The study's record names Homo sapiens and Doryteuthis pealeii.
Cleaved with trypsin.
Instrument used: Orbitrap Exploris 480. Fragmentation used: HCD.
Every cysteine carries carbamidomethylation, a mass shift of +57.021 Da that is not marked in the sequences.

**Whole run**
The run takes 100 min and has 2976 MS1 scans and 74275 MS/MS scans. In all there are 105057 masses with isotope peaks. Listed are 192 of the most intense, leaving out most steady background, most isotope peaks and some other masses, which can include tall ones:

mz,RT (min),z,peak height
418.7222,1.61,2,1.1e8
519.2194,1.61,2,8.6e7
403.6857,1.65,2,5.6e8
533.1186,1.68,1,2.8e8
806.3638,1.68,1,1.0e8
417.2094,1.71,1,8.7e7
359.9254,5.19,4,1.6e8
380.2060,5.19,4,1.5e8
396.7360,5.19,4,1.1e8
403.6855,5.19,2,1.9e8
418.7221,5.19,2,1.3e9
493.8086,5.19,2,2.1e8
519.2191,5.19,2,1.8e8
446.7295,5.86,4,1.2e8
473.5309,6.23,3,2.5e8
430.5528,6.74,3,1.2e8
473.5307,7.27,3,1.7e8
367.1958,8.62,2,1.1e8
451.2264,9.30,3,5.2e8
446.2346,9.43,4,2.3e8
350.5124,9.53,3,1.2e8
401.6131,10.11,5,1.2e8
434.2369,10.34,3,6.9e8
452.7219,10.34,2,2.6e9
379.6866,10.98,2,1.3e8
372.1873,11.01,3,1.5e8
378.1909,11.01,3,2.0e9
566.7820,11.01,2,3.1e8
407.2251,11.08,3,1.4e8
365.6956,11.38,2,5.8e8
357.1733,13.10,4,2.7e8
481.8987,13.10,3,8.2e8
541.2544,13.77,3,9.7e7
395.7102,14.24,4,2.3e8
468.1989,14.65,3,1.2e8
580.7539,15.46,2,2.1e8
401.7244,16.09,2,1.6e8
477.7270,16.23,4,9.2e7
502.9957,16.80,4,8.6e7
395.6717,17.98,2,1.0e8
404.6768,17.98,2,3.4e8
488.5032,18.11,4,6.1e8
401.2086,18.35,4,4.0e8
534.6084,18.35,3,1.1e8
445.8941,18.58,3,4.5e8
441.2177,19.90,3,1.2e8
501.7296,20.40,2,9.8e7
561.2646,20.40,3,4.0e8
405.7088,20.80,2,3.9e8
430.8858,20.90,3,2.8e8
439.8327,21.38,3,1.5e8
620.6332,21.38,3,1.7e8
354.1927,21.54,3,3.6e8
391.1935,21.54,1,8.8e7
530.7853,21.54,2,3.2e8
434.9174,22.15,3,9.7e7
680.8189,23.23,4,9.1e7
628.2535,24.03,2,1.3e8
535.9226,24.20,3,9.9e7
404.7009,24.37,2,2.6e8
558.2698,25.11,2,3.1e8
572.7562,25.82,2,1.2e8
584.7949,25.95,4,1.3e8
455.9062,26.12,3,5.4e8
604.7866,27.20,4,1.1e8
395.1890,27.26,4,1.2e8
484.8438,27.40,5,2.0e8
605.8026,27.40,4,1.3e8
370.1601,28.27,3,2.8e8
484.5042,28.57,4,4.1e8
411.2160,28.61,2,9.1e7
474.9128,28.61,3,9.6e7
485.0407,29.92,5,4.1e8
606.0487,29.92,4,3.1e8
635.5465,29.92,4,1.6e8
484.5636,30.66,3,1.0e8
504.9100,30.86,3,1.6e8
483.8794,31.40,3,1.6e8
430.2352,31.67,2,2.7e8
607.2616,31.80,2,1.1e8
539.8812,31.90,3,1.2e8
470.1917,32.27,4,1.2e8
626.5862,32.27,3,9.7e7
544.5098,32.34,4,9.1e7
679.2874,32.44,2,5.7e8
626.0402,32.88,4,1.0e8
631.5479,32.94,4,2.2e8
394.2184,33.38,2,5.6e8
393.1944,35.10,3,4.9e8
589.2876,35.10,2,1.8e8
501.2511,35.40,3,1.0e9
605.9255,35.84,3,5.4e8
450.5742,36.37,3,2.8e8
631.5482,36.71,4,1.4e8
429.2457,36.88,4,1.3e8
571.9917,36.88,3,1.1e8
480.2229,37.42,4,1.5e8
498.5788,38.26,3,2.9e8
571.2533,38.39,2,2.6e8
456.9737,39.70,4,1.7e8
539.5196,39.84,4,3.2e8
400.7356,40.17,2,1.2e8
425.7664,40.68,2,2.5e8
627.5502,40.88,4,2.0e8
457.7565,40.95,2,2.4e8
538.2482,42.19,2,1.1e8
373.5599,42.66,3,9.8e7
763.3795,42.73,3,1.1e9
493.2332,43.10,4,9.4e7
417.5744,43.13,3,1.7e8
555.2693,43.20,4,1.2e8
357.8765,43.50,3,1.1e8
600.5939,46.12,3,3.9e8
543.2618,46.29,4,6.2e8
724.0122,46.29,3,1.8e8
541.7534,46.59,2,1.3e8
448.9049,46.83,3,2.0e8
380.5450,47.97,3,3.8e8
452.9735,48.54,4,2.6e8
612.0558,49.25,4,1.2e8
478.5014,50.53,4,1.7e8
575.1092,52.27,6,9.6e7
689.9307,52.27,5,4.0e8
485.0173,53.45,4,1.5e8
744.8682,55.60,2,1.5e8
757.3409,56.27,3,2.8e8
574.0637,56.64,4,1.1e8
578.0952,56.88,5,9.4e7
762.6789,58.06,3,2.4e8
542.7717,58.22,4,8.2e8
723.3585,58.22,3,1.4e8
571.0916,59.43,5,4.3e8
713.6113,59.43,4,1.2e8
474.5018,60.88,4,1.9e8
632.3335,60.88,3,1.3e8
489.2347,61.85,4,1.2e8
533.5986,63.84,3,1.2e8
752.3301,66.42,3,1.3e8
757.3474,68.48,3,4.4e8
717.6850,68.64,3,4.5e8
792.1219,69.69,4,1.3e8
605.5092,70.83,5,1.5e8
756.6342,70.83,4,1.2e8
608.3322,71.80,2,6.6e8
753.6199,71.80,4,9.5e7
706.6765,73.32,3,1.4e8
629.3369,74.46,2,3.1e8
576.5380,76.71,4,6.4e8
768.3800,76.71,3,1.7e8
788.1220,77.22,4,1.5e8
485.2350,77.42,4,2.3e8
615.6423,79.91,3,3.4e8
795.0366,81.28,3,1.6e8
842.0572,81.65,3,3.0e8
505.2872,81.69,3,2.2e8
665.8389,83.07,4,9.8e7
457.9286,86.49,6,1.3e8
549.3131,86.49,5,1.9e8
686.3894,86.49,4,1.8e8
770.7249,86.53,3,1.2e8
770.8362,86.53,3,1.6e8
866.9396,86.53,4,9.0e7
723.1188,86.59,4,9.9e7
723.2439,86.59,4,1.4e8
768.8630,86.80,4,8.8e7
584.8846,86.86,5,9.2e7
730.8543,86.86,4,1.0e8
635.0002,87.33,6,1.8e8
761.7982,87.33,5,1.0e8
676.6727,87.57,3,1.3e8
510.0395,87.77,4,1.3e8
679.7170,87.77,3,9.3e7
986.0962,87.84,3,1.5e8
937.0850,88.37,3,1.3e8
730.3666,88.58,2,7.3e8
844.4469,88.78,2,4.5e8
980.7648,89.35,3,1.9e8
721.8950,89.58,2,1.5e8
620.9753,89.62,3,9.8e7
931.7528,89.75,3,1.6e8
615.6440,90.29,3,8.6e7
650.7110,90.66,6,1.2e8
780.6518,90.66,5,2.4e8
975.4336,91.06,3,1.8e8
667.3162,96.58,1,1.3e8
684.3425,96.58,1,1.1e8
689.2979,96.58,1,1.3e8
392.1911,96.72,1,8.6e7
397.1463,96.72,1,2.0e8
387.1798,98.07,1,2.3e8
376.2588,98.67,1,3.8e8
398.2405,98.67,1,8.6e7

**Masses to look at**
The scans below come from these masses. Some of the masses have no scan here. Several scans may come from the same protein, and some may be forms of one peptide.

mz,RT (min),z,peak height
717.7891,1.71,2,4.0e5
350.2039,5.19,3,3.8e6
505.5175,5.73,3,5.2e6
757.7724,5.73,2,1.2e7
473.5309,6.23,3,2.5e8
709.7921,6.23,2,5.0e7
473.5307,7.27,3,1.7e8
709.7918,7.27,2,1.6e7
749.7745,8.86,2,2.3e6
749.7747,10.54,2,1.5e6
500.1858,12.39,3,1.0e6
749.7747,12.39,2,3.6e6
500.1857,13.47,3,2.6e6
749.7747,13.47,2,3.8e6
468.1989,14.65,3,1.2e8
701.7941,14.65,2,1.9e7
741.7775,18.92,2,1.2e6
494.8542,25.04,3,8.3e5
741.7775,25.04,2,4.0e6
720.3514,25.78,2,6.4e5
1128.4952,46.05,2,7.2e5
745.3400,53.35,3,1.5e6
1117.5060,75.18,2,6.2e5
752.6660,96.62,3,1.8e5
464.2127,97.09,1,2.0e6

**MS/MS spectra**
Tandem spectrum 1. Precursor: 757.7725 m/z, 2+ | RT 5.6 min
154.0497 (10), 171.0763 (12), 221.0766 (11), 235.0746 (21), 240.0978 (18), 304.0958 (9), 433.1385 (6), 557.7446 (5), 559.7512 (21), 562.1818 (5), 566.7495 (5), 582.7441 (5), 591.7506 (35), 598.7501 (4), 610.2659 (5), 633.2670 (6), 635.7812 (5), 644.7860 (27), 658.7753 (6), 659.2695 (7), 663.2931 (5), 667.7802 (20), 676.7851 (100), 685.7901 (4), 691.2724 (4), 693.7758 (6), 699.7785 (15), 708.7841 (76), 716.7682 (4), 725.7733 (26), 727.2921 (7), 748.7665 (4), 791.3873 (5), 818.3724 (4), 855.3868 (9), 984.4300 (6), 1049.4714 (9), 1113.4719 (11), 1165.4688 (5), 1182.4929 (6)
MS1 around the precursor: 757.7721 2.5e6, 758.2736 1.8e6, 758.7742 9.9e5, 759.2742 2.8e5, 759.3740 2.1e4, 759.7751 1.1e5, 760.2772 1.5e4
Suggested sequence: SM(+15.99)S(+79.97)EEKKSM(+15.99)GSSD - near certain
Identified fragments:
b2-CH4SO 171.08
y2 221.08
b2 235.07
b3-H3PO4 304.10
b4-H3PO4 433.14
b5-H3PO4 562.18
y11-H3PO4++ 591.75
b11-H3PO4++ 598.75
y7-CH4SO 663.29
precursor-H3PO4++ 708.78
precursor-CH4SO++ 725.77
y7 727.29
precursor-H2O++ 748.77
y8-CH4SO 791.39
b7-H3PO4 818.37
y8 855.39
y9 984.43
y10-CH4SO 1049.47
y10 1113.47
y11-H3PO4 1182.49

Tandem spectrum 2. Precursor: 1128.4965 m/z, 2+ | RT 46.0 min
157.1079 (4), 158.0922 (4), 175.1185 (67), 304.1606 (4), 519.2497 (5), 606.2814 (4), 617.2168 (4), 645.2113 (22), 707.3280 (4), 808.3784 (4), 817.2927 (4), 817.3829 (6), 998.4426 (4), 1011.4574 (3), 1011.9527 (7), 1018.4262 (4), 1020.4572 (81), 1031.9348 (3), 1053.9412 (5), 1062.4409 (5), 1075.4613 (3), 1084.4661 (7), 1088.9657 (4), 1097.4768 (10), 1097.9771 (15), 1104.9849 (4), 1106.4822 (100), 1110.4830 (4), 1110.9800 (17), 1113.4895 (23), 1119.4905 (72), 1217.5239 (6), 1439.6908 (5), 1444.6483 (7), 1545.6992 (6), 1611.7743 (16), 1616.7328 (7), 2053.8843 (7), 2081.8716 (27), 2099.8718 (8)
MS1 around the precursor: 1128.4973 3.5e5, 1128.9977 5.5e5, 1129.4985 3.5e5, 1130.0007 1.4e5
Suggested sequence: SEGGYEATGGITTTTTTSSQER with a sodium ion in place of a proton (+21.982 Da) (unlocalised) - toss-up
Identified fragments:
y1-H2O 157.11
y1-NH3 158.09
y1 175.12
y2 304.16
y4 519.25
y5 606.28
a6 617.22
b6 645.21
y6 707.33
y7 808.38
b8 817.29
y20-H2O++ 1011.46
y20-H2O++ 13C 1011.95
y20++ 1020.46
precursor-H2O++ 1119.49
y14 1439.69
y16 1611.77
a21 2053.88
b21 2081.87

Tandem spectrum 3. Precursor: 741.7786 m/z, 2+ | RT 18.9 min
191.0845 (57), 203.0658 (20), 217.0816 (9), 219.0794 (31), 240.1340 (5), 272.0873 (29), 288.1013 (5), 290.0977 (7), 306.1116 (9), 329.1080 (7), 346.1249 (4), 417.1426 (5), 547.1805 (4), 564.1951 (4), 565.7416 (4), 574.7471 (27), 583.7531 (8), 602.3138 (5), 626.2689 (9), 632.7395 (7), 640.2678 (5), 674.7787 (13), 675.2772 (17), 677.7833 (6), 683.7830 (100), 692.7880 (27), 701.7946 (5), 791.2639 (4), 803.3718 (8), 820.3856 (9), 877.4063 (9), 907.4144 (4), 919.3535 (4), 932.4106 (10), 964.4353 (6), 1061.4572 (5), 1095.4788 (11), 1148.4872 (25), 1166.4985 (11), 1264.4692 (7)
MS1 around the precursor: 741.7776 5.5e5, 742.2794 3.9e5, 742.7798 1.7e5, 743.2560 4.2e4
Suggested sequence: SMSEEKKSMGSS(+79.97)D - likely; else SMSEEKKSMGS(+79.97)SD - long shot
These differ only in where the modification sits.
Identified fragments, taking the likeliest candidate:
a2 191.08
y2-H3PO4 203.07
internal SE 217.08
b2 219.08
b3-H2O 288.10
y3-H3PO4 290.10
b3 306.11
internal SEE 346.12
b4-H2O 417.14
b5 564.20
y11-H3PO4++ 583.75
b12-H3PO4++ 626.27
y11++ 632.74
precursor-H3PO4++ 692.79
y7 791.26
b7 820.39
b8 907.41
y8 919.35
b10 1095.48
y11-H3PO4 1166.50
y11 1264.47

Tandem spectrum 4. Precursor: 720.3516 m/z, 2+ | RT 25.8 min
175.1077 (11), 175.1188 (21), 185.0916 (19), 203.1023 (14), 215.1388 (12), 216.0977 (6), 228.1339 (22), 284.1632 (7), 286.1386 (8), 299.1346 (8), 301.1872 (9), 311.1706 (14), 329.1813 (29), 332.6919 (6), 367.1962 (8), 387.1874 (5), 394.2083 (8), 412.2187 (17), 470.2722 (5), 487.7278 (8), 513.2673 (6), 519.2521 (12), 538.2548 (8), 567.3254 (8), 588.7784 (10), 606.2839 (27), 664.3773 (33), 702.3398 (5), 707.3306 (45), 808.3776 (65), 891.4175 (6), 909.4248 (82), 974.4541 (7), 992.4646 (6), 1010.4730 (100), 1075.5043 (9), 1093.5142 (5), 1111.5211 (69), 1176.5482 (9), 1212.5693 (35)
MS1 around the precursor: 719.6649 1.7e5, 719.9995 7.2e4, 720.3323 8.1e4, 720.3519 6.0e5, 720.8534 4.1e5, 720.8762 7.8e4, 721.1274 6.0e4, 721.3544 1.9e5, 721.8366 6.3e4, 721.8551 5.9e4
Suggested sequence: GGITTTTTTSSQER - near certain
Identified fragments:
internal TT-CO 175.11
y1 175.12
internal TT-H2O 185.09
internal TT 203.10
internal IT 215.14
internal SQ 216.10
b3 228.13
a4 301.19
b4-H2O 311.17
b4 329.18
b5-H2O 412.22
b6-H2O 513.27
y4 519.25
y5 606.28
y6 707.33
y7 808.38
y8-H2O 891.42
y8 909.42
y9-H2O 992.46
y9 1010.47
y10-H2O 1093.51
y10 1111.52
y11 1212.57

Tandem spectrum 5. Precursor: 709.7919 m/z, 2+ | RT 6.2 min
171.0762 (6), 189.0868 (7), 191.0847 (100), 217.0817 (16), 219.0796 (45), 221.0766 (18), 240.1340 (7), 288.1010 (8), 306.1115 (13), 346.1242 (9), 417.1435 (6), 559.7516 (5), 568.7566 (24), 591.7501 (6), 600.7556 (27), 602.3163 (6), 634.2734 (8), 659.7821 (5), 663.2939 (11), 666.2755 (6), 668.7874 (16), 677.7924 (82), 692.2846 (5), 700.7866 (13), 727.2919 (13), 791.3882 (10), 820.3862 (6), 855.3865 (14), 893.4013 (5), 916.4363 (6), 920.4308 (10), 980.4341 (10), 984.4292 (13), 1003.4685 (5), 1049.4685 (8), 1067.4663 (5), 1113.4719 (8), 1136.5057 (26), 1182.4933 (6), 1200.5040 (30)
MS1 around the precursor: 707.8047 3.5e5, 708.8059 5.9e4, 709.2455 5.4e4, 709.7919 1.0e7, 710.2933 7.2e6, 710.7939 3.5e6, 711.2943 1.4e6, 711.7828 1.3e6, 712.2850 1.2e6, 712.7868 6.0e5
Relative to scan 1, the neutral mass is about 95.96 Da lighter. Shared peaks include scan 1's y2, y7, y8, y9 and y10.
Suggested sequence: SMSEEKKSM(+15.99)GSSD - near certain
Identified fragments:
internal SE-CO 189.09
a2 191.08
internal SE 217.08
b2 219.08
y2 221.08
b3-H2O 288.10
b3 306.11
internal SEE 346.12
b4-H2O 417.14
y11-CH4SO++ 568.76
y11-H2O++ 591.75
y11++ 600.76
b12-H2O++ 634.27
y7-CH4SO 663.29
y12++ 666.28
precursor-CH4SO++ 677.79
b6 692.28
precursor-H2O++ 700.79
y7 727.29
y8-CH4SO 791.39
b7 820.39
y8 855.39
y9-CH4SO 920.43
y9 984.43
y10-CH4SO 1049.47
y10 1113.47
y11-CH4SO 1136.51
y11-H2O 1182.49
y11 1200.50

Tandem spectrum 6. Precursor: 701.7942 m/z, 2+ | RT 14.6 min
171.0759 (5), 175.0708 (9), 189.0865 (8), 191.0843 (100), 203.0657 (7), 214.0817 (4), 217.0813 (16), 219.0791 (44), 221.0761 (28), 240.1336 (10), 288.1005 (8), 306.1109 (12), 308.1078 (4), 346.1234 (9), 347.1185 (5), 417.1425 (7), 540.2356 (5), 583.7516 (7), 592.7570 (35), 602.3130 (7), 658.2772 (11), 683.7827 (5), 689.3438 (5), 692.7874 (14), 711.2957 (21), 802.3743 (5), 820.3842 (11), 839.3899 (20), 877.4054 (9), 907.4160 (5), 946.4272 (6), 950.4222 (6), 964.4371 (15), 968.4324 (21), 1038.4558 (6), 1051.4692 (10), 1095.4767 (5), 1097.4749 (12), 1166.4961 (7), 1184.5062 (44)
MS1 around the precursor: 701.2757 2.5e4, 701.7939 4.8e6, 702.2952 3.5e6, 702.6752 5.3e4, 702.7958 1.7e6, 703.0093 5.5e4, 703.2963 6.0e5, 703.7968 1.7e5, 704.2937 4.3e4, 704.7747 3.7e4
Relative to scan 5, the neutral mass is about 16.00 Da lighter. Shared peaks include that scan's b2, b3, b7 and y2. Shifted by that mass: scan 5's y7 to 711.30, y8 to 839.39, y9 to 968.43, y10 to 1097.47, y11 to 1184.51.
Suggested sequence: SMSEEKKSMGSSD - near certain
Identified fragments:
internal SS 175.07
internal SE-CO 189.09
a2 191.08
y2-H2O 203.07
internal SE 217.08
b2 219.08
y2 221.08
b3-H2O 288.10
b3 306.11
y3 308.11
internal SEE 346.12
y4-H2O 347.12
b4-H2O 417.14
y10-H2O++ 540.24
y11-H2O++ 583.75
y11++ 592.76
y12++ 658.28
precursor-H2O++ 692.79
y7 711.30
b7-H2O 802.37
b7 820.38
y8 839.39
b8 907.42
y9-H2O 950.42
y9 968.43
b9 1038.46
b10 1095.48
y10 1097.47
y11-H2O 1166.50
y11 1184.51

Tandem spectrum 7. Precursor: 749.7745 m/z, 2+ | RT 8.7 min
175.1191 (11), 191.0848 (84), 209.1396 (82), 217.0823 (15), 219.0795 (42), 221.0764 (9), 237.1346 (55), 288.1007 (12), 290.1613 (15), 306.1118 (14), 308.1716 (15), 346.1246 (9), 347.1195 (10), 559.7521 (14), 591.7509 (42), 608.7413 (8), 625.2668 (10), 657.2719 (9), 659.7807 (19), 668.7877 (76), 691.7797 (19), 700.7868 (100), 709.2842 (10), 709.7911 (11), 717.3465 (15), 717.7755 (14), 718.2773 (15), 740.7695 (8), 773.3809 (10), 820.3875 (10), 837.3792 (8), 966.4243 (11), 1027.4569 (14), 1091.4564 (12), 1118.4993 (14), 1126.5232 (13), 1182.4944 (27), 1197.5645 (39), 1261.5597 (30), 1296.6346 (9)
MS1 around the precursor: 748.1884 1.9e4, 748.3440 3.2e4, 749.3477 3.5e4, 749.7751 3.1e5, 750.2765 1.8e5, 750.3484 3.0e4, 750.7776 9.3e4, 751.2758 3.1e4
Suggested sequence: SMSEEKKSM(+15.99)GS(+79.97)SD - toss-up; else SMSEEKKS(+79.97)M(+15.99)GSSD - toss-up; else SMSEEKKSM(+15.99)GSS(+79.97)D - long shot
These differ only in where the modification sits.
Identified fragments, taking the likeliest candidate:
a2 191.08
internal SE 217.08
b2 219.08
y2 221.08
b3-H2O 288.10
b3 306.11
internal SEE 346.12
y4-H3PO4 347.12
y11-H3PO4++ 591.75
y12-H3PO4++ 657.27
precursor-H3PO4++ 700.79
y7-H3PO4 709.28
precursor-CH4SO++ 717.78
precursor-CH4SO++ 13C 718.28
precursor-H2O++ 740.77
b7 820.39
y8-H3PO4 837.38
y9-H3PO4 966.42
y11-H3PO4 1182.49

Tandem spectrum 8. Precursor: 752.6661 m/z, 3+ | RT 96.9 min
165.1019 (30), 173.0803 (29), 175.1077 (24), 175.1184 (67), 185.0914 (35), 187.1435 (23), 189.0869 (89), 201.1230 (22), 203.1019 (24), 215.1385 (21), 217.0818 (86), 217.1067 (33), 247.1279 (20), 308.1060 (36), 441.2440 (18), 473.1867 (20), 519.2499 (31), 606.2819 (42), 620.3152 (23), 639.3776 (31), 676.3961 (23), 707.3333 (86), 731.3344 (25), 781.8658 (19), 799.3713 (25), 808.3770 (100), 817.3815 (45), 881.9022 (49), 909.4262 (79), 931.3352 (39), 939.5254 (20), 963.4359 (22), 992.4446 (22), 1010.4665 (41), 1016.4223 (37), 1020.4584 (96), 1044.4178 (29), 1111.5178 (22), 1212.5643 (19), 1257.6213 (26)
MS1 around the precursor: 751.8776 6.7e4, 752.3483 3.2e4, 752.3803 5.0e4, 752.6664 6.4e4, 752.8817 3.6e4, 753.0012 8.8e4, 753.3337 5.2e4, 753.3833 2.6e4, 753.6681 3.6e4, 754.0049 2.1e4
Suggested sequence: no peptide assigned

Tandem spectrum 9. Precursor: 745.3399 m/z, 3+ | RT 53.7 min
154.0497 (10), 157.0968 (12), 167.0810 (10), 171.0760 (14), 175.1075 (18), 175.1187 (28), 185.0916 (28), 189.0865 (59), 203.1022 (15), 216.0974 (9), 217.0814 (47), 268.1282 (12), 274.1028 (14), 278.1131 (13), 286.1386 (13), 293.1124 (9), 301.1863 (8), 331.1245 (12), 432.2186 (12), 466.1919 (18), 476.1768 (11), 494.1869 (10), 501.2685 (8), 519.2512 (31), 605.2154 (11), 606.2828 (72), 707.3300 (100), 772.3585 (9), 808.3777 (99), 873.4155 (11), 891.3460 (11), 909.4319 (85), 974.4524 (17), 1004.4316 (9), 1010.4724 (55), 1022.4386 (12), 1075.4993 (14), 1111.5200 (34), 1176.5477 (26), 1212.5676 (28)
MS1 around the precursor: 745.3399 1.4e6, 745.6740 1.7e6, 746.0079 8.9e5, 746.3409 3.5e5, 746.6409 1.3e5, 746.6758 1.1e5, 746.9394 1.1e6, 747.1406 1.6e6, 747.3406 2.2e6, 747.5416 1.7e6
Compared with scan 4, the neutral mass is about 794.31 Da heavier. Recurring here: scan 4's y4, y5, y6, y7, y8, y9, y10 and y11. Shifted by that mass: that scan's b3 to 1022.44 (b11 here).
Suggested sequence: SEGGYEATGGITTTTTTSSQER - near certain
Identified fragments:
internal TT-CO 175.11
y1 175.12
internal TT-H2O 185.09
a2 189.09
internal TT 203.10
internal SQ 216.10
b2 217.08
b3 274.10
internal GGY 278.11
internal YE 293.11
b4 331.12
y3 432.22
a5 466.19
b5-H2O 476.18
b5 494.19
y4 519.25
b6-H2O 605.22
y5 606.28
y6 707.33
y7 808.38
b10-H2O 891.35
y8 909.43
b11-H2O 1004.43
y9 1010.47
b11 1022.44
y10 1111.52
y11 1212.57

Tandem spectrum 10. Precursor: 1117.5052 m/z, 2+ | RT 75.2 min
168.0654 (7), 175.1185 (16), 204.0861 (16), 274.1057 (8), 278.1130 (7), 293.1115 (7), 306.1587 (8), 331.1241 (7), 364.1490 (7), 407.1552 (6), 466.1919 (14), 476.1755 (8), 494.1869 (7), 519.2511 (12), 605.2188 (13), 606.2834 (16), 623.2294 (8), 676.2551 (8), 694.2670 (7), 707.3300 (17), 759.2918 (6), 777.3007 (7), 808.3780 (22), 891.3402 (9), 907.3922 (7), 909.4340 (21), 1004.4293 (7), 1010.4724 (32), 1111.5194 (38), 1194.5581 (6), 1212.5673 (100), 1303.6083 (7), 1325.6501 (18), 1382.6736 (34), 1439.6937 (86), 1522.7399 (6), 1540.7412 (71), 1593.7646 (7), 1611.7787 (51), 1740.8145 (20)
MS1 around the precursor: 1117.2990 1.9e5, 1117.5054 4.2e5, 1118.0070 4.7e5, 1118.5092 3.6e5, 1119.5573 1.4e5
The same neutral mass as scan 9, in a different charge state, but 21 min later. Shared peaks include that scan's y1, y4, y5, y6, y7, y9, y10 and y11.
Suggested sequence: SEGGYEATGGITTTTTTSSQER - near certain
Identified fragments:
y1 175.12
b3 274.11
internal GGY 278.11
internal YE 293.11
b4 331.12
internal YEA 364.15
internal EGGY 407.16
a5 466.19
b5-H2O 476.18
b5 494.19
y4 519.25
b6-H2O 605.22
y5 606.28
b6 623.23
b7-H2O 676.26
b7 694.27
y6 707.33
b8-H2O 777.30
y7 808.38
b10-H2O 891.34
b11-H2O 1004.43
y9 1010.47
y10 1111.52
y11-H2O 1194.56
y11 1212.57
y12 1325.65
y13 1382.67
y14 1439.69
y15-H2O 1522.74
y15 1540.74
y16-H2O 1593.76
y16 1611.78
y17 1740.81

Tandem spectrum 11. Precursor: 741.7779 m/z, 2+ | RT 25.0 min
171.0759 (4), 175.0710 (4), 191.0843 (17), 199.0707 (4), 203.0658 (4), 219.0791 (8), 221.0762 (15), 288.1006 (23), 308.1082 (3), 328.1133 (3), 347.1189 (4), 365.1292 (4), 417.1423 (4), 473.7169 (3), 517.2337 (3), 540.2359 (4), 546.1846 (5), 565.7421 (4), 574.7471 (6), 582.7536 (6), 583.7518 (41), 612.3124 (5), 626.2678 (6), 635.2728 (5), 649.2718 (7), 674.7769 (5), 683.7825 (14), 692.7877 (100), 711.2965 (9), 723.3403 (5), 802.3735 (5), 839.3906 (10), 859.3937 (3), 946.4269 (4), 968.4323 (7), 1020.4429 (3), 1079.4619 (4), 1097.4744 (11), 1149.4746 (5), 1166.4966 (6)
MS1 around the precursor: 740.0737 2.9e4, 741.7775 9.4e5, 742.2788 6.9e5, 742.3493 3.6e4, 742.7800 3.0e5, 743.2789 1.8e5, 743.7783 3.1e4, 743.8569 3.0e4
Compared with scan 6, this peptide measures about 79.97 Da heavier. Recurring here: scan 6's b2, y2, y3, y7, y8, y9 and y10.
Suggested sequence: SMS(+79.97)EEKKSMGSSD - near certain
Identified fragments:
internal SS 175.07
a2 191.08
y2-H2O 203.07
b2 219.08
y2 221.08
b3-H3PO4 288.10
y3 308.11
y4-H2O 347.12
y4 365.13
b4-H3PO4 417.14
y10-H2O++ 540.24
b5-H3PO4 546.18
b11-H3PO4++ 582.75
y11-H3PO4++ 583.75
b12-H3PO4++ 626.27
y12-H3PO4++ 649.27
precursor-H3PO4++ 692.79
y7 711.30
b7-H3PO4 802.37
y8 839.39
y9 968.43
b9-H3PO4 1020.44
y10-H2O 1079.46
y10 1097.47
y11-H3PO4 1166.50

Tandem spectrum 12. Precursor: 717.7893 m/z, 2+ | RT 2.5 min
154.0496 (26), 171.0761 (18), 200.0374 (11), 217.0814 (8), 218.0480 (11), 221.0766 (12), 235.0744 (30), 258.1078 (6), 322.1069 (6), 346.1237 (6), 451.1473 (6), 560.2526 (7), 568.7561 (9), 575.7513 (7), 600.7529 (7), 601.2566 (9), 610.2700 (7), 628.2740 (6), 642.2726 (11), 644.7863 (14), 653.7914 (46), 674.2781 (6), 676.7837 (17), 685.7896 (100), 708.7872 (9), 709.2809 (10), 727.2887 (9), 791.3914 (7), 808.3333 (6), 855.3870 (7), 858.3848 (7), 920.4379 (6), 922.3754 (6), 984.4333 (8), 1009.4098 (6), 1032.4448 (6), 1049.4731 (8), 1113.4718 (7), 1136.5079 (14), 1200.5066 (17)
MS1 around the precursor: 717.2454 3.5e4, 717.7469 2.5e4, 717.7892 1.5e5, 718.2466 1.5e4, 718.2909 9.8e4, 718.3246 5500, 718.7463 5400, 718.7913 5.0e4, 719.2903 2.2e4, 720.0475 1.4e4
Relative to scan 5, the neutral mass is about 15.99 Da heavier. Recurring here: scan 5's y2, y7, y8, y9, y10, y11 and y11++. Shifted by that mass, divided by the ion's charge: that scan's b2 to 235.07, b3 to 322.11, y12++ to 674.28.
Suggested sequence: SM(+15.99)SEEKKSM(+15.99)GSSD - near certain
Identified fragments:
b2-CH4SO 171.08
y2 221.08
b2 235.07
b3-CH4SO 258.11
b3 322.11
internal SEE 346.12
b4 451.15
y11-CH4SO++ 568.76
y11++ 600.75
y11++ 13C 601.26
b12-H2O++ 642.27
y12++ 674.28
precursor-CH4SO++ 685.79
precursor-H2O++ 708.79
precursor-NH3++ 709.28
y7 727.29
y8-CH4SO 791.39
y8 855.39
y9 984.43
y10-CH4SO 1049.47
y10 1113.47
y11-CH4SO 1136.51
y11 1200.51

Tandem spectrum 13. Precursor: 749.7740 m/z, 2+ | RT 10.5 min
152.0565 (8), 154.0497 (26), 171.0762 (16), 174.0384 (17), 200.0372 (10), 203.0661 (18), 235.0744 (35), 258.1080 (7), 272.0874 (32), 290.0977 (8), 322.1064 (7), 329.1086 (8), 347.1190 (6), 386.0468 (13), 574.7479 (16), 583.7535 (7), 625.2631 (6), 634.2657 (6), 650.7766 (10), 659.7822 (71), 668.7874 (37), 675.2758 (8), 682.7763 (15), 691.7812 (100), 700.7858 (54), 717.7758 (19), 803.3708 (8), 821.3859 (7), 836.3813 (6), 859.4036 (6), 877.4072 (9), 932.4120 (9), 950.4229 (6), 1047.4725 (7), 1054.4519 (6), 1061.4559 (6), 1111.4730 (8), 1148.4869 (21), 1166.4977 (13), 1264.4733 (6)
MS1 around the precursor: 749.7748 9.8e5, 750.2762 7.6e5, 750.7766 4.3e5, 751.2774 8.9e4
Against scan 12, this peptide measures about 63.97 Da heavier. Shared peaks include that scan's b2 and b3. Shifted by that mass: that scan's y11 to 1264.47.
Suggested sequence: SM(+15.99)SEEKKSMGSS(+79.97)D - likely; else SM(+15.99)SEEKKSMGS(+79.97)SD - long shot
These differ only in where the modification sits.
Identified fragments, taking the likeliest candidate:
b2-CH4SO 171.08
y2-H3PO4 203.07
b2 235.07
b3-CH4SO 258.11
y3-H3PO4 290.10
b3 322.11
y4-H3PO4 347.12
y11-H3PO4++ 583.75
b12-H3PO4++ 634.27
precursor-H3PO4++ 700.79
precursor-CH4SO++ 717.78
y8-H3PO4 821.39
b7 836.38
y9-H3PO4 950.42
b10-CH4SO 1047.47
b9 1054.45
b10 1111.47
y11-H3PO4 1166.50
y11 1264.47

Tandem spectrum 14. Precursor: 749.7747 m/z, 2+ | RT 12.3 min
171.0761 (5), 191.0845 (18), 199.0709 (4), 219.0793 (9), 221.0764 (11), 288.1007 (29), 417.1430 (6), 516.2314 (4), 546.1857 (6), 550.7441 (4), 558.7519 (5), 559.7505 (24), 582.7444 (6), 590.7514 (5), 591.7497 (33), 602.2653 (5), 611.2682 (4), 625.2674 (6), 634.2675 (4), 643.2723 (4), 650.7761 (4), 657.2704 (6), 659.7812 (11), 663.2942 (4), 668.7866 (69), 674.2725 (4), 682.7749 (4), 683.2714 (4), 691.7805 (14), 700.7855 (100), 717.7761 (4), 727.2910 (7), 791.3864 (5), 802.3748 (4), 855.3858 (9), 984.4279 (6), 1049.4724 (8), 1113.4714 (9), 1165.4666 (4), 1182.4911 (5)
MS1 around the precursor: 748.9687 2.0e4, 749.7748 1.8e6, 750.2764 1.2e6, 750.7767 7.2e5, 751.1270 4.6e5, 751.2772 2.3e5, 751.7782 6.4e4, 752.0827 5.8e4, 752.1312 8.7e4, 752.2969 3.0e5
Against scan 1, this peptide measures about 16.00 Da lighter. Shared peaks include that scan's y2, y7, y8, y9 and y10. Moved by the same mass: scan 1's b2 to 219.08.
Suggested sequence: SMS(+79.97)EEKKSM(+15.99)GSSD - near certain
Identified fragments:
a2 191.08
b2 219.08
y2 221.08
b3-H3PO4 288.10
b4-H3PO4 417.14
b5-H3PO4 546.19
b11-H3PO4++ 590.75
y11-H3PO4++ 591.75
b12-H3PO4++ 634.27
y12-H3PO4++ 657.27
y7-CH4SO 663.29
precursor-H3PO4++ 700.79
precursor-CH4SO++ 717.78
y7 727.29
y8-CH4SO 791.39
b7-H3PO4 802.37
y8 855.39
y9 984.43
y10-CH4SO 1049.47
y10 1113.47
y11-H3PO4 1182.49

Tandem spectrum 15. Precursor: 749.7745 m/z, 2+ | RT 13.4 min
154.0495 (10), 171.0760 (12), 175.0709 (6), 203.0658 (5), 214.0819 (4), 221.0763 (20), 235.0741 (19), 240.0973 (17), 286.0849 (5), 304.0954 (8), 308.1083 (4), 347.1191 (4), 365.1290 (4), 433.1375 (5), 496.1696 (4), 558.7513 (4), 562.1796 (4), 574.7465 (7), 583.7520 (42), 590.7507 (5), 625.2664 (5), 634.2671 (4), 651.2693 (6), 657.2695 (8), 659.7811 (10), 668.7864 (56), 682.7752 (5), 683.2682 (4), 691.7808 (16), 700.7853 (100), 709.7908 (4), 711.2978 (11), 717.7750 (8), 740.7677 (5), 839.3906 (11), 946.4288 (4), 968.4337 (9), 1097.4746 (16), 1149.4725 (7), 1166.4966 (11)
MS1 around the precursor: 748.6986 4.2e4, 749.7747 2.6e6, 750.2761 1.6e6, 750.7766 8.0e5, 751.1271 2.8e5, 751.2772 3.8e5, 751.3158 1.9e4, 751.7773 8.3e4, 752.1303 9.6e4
Compared with scan 1, the neutral mass is about 16.00 Da lighter. Shared peaks include scan 1's b2 and y2. Moved by the same mass: that scan's y7 to 711.30, y8 to 839.39, y9 to 968.43, y10 to 1097.47.
Suggested sequence: SM(+15.99)S(+79.97)EEKKSMGSSD - near certain
Identified fragments:
b2-CH4SO 171.08
internal SS 175.07
y2-H2O 203.07
y2 221.08
b2 235.07
b3-H3PO4 304.10
y3 308.11
y4-H2O 347.12
y4 365.13
b4-H3PO4 433.14
y5 496.17
b5-H3PO4 562.18
y11-H3PO4++ 583.75
b11-H3PO4++ 590.75
b12-H3PO4++ 634.27
y12-H3PO4++ 657.27
precursor-H3PO4++ 700.79
y7 711.30
precursor-CH4SO++ 717.78
precursor-H2O++ 740.77
y8 839.39
y9 968.43
y10 1097.47
y11-H3PO4 1166.50

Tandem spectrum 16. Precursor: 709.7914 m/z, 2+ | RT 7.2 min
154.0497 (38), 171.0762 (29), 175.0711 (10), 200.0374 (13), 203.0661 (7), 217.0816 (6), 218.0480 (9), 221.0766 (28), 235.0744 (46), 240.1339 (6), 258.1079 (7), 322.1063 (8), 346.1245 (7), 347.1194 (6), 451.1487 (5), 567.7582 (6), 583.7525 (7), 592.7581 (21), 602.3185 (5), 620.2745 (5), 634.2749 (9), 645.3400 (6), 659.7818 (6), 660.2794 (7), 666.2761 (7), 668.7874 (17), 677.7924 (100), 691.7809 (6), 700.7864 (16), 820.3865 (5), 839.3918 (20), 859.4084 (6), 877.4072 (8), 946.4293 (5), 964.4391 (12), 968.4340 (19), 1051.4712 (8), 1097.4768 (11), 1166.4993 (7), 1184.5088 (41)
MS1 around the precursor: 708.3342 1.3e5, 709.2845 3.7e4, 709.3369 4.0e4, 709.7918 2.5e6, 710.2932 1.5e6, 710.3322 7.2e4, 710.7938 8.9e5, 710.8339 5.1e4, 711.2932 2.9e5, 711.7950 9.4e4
Relative to scan 12, the neutral mass is about 16.00 Da lighter. Recurring here: scan 12's b2, b3, b4 and y2. Shifted by that mass, divided by the ion's charge: that scan's y8 to 839.39, y9 to 968.43, y10 to 1097.48, y11 to 1184.51, y11++ to 592.76.
Suggested sequence: SM(+15.99)SEEKKSMGSSD - near certain
Identified fragments:
b2-CH4SO 171.08
internal SS 175.07
y2-H2O 203.07
internal SE 217.08
y2 221.08
b2 235.07
b3-CH4SO 258.11
b3 322.11
internal SEE 346.12
y4-H2O 347.12
b4 451.15
y11-H2O++ 583.75
y11++ 592.76
y12-CH4SO++ 634.27
y12++ 666.28
precursor-CH4SO++ 677.79
precursor-H2O++ 700.79
y8 839.39
y9 968.43
y10 1097.48
y11-H2O 1166.50
y11 1184.51

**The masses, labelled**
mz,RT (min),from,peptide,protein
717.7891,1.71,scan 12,SM(+15.99)SEEKKSM(+15.99)GSSD,60 kDa neurofilament protein (Q01240)
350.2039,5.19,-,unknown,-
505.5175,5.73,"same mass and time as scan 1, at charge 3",SM(+15.99)S(+79.97)EEKKSM(+15.99)GSSD,60 kDa neurofilament protein (Q01240)
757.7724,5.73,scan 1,SM(+15.99)S(+79.97)EEKKSM(+15.99)GSSD,60 kDa neurofilament protein (Q01240)
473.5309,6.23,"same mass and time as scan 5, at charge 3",SMSEEKKSM(+15.99)GSSD,60 kDa neurofilament protein (Q01240)
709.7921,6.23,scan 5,SMSEEKKSM(+15.99)GSSD,60 kDa neurofilament protein (Q01240)
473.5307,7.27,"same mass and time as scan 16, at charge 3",SM(+15.99)SEEKKSMGSSD,60 kDa neurofilament protein (Q01240)
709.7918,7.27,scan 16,SM(+15.99)SEEKKSMGSSD,60 kDa neurofilament protein (Q01240)
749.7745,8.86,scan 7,SMSEEKKSM(+15.99)GS(+79.97)SD (site uncertain),60 kDa neurofilament protein (Q01240)
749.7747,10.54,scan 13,SM(+15.99)SEEKKSMGSS(+79.97)D (site uncertain),60 kDa neurofilament protein (Q01240)
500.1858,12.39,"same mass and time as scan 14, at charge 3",SMS(+79.97)EEKKSM(+15.99)GSSD,60 kDa neurofilament protein (Q01240)
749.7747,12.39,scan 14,SMS(+79.97)EEKKSM(+15.99)GSSD,60 kDa neurofilament protein (Q01240)
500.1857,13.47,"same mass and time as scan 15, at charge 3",SM(+15.99)S(+79.97)EEKKSMGSSD,60 kDa neurofilament protein (Q01240)
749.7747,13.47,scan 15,SM(+15.99)S(+79.97)EEKKSMGSSD,60 kDa neurofilament protein (Q01240)
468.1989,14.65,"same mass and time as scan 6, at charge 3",SMSEEKKSMGSSD,60 kDa neurofilament protein (Q01240)
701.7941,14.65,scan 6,SMSEEKKSMGSSD,60 kDa neurofilament protein (Q01240)
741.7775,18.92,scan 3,SMSEEKKSMGSS(+79.97)D (site uncertain),60 kDa neurofilament protein (Q01240)
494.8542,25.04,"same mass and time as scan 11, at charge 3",SMS(+79.97)EEKKSMGSSD,60 kDa neurofilament protein (Q01240)
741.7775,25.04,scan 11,SMS(+79.97)EEKKSMGSSD,60 kDa neurofilament protein (Q01240)
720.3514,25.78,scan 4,GGITTTTTTSSQER,60 kDa neurofilament protein (Q01240)
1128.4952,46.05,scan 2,"SEGGYEATGGITTTTTTSSQER and a sodium ion in place of a proton (+21.982 Da), position not fixed by the fragments (only a guess)","60 kDa neurofilament protein (Q01240), if the peptide is right"
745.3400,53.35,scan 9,SEGGYEATGGITTTTTTSSQER,60 kDa neurofilament protein (Q01240)
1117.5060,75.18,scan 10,SEGGYEATGGITTTTTTSSQER,60 kDa neurofilament protein (Q01240)
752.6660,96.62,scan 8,unknown,-
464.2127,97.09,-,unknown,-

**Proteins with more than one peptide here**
- Scans 1, 3, 4, 5, 6, 7, 9, 10, 11, 12, 13, 14, 15 and 16: 3 peptides of 60 kDa neurofilament protein (Q01240, Doryteuthis pealeii). These scans cover residues 476-497 and 499-511 of its 511 residues. Scan 2 may belong here too.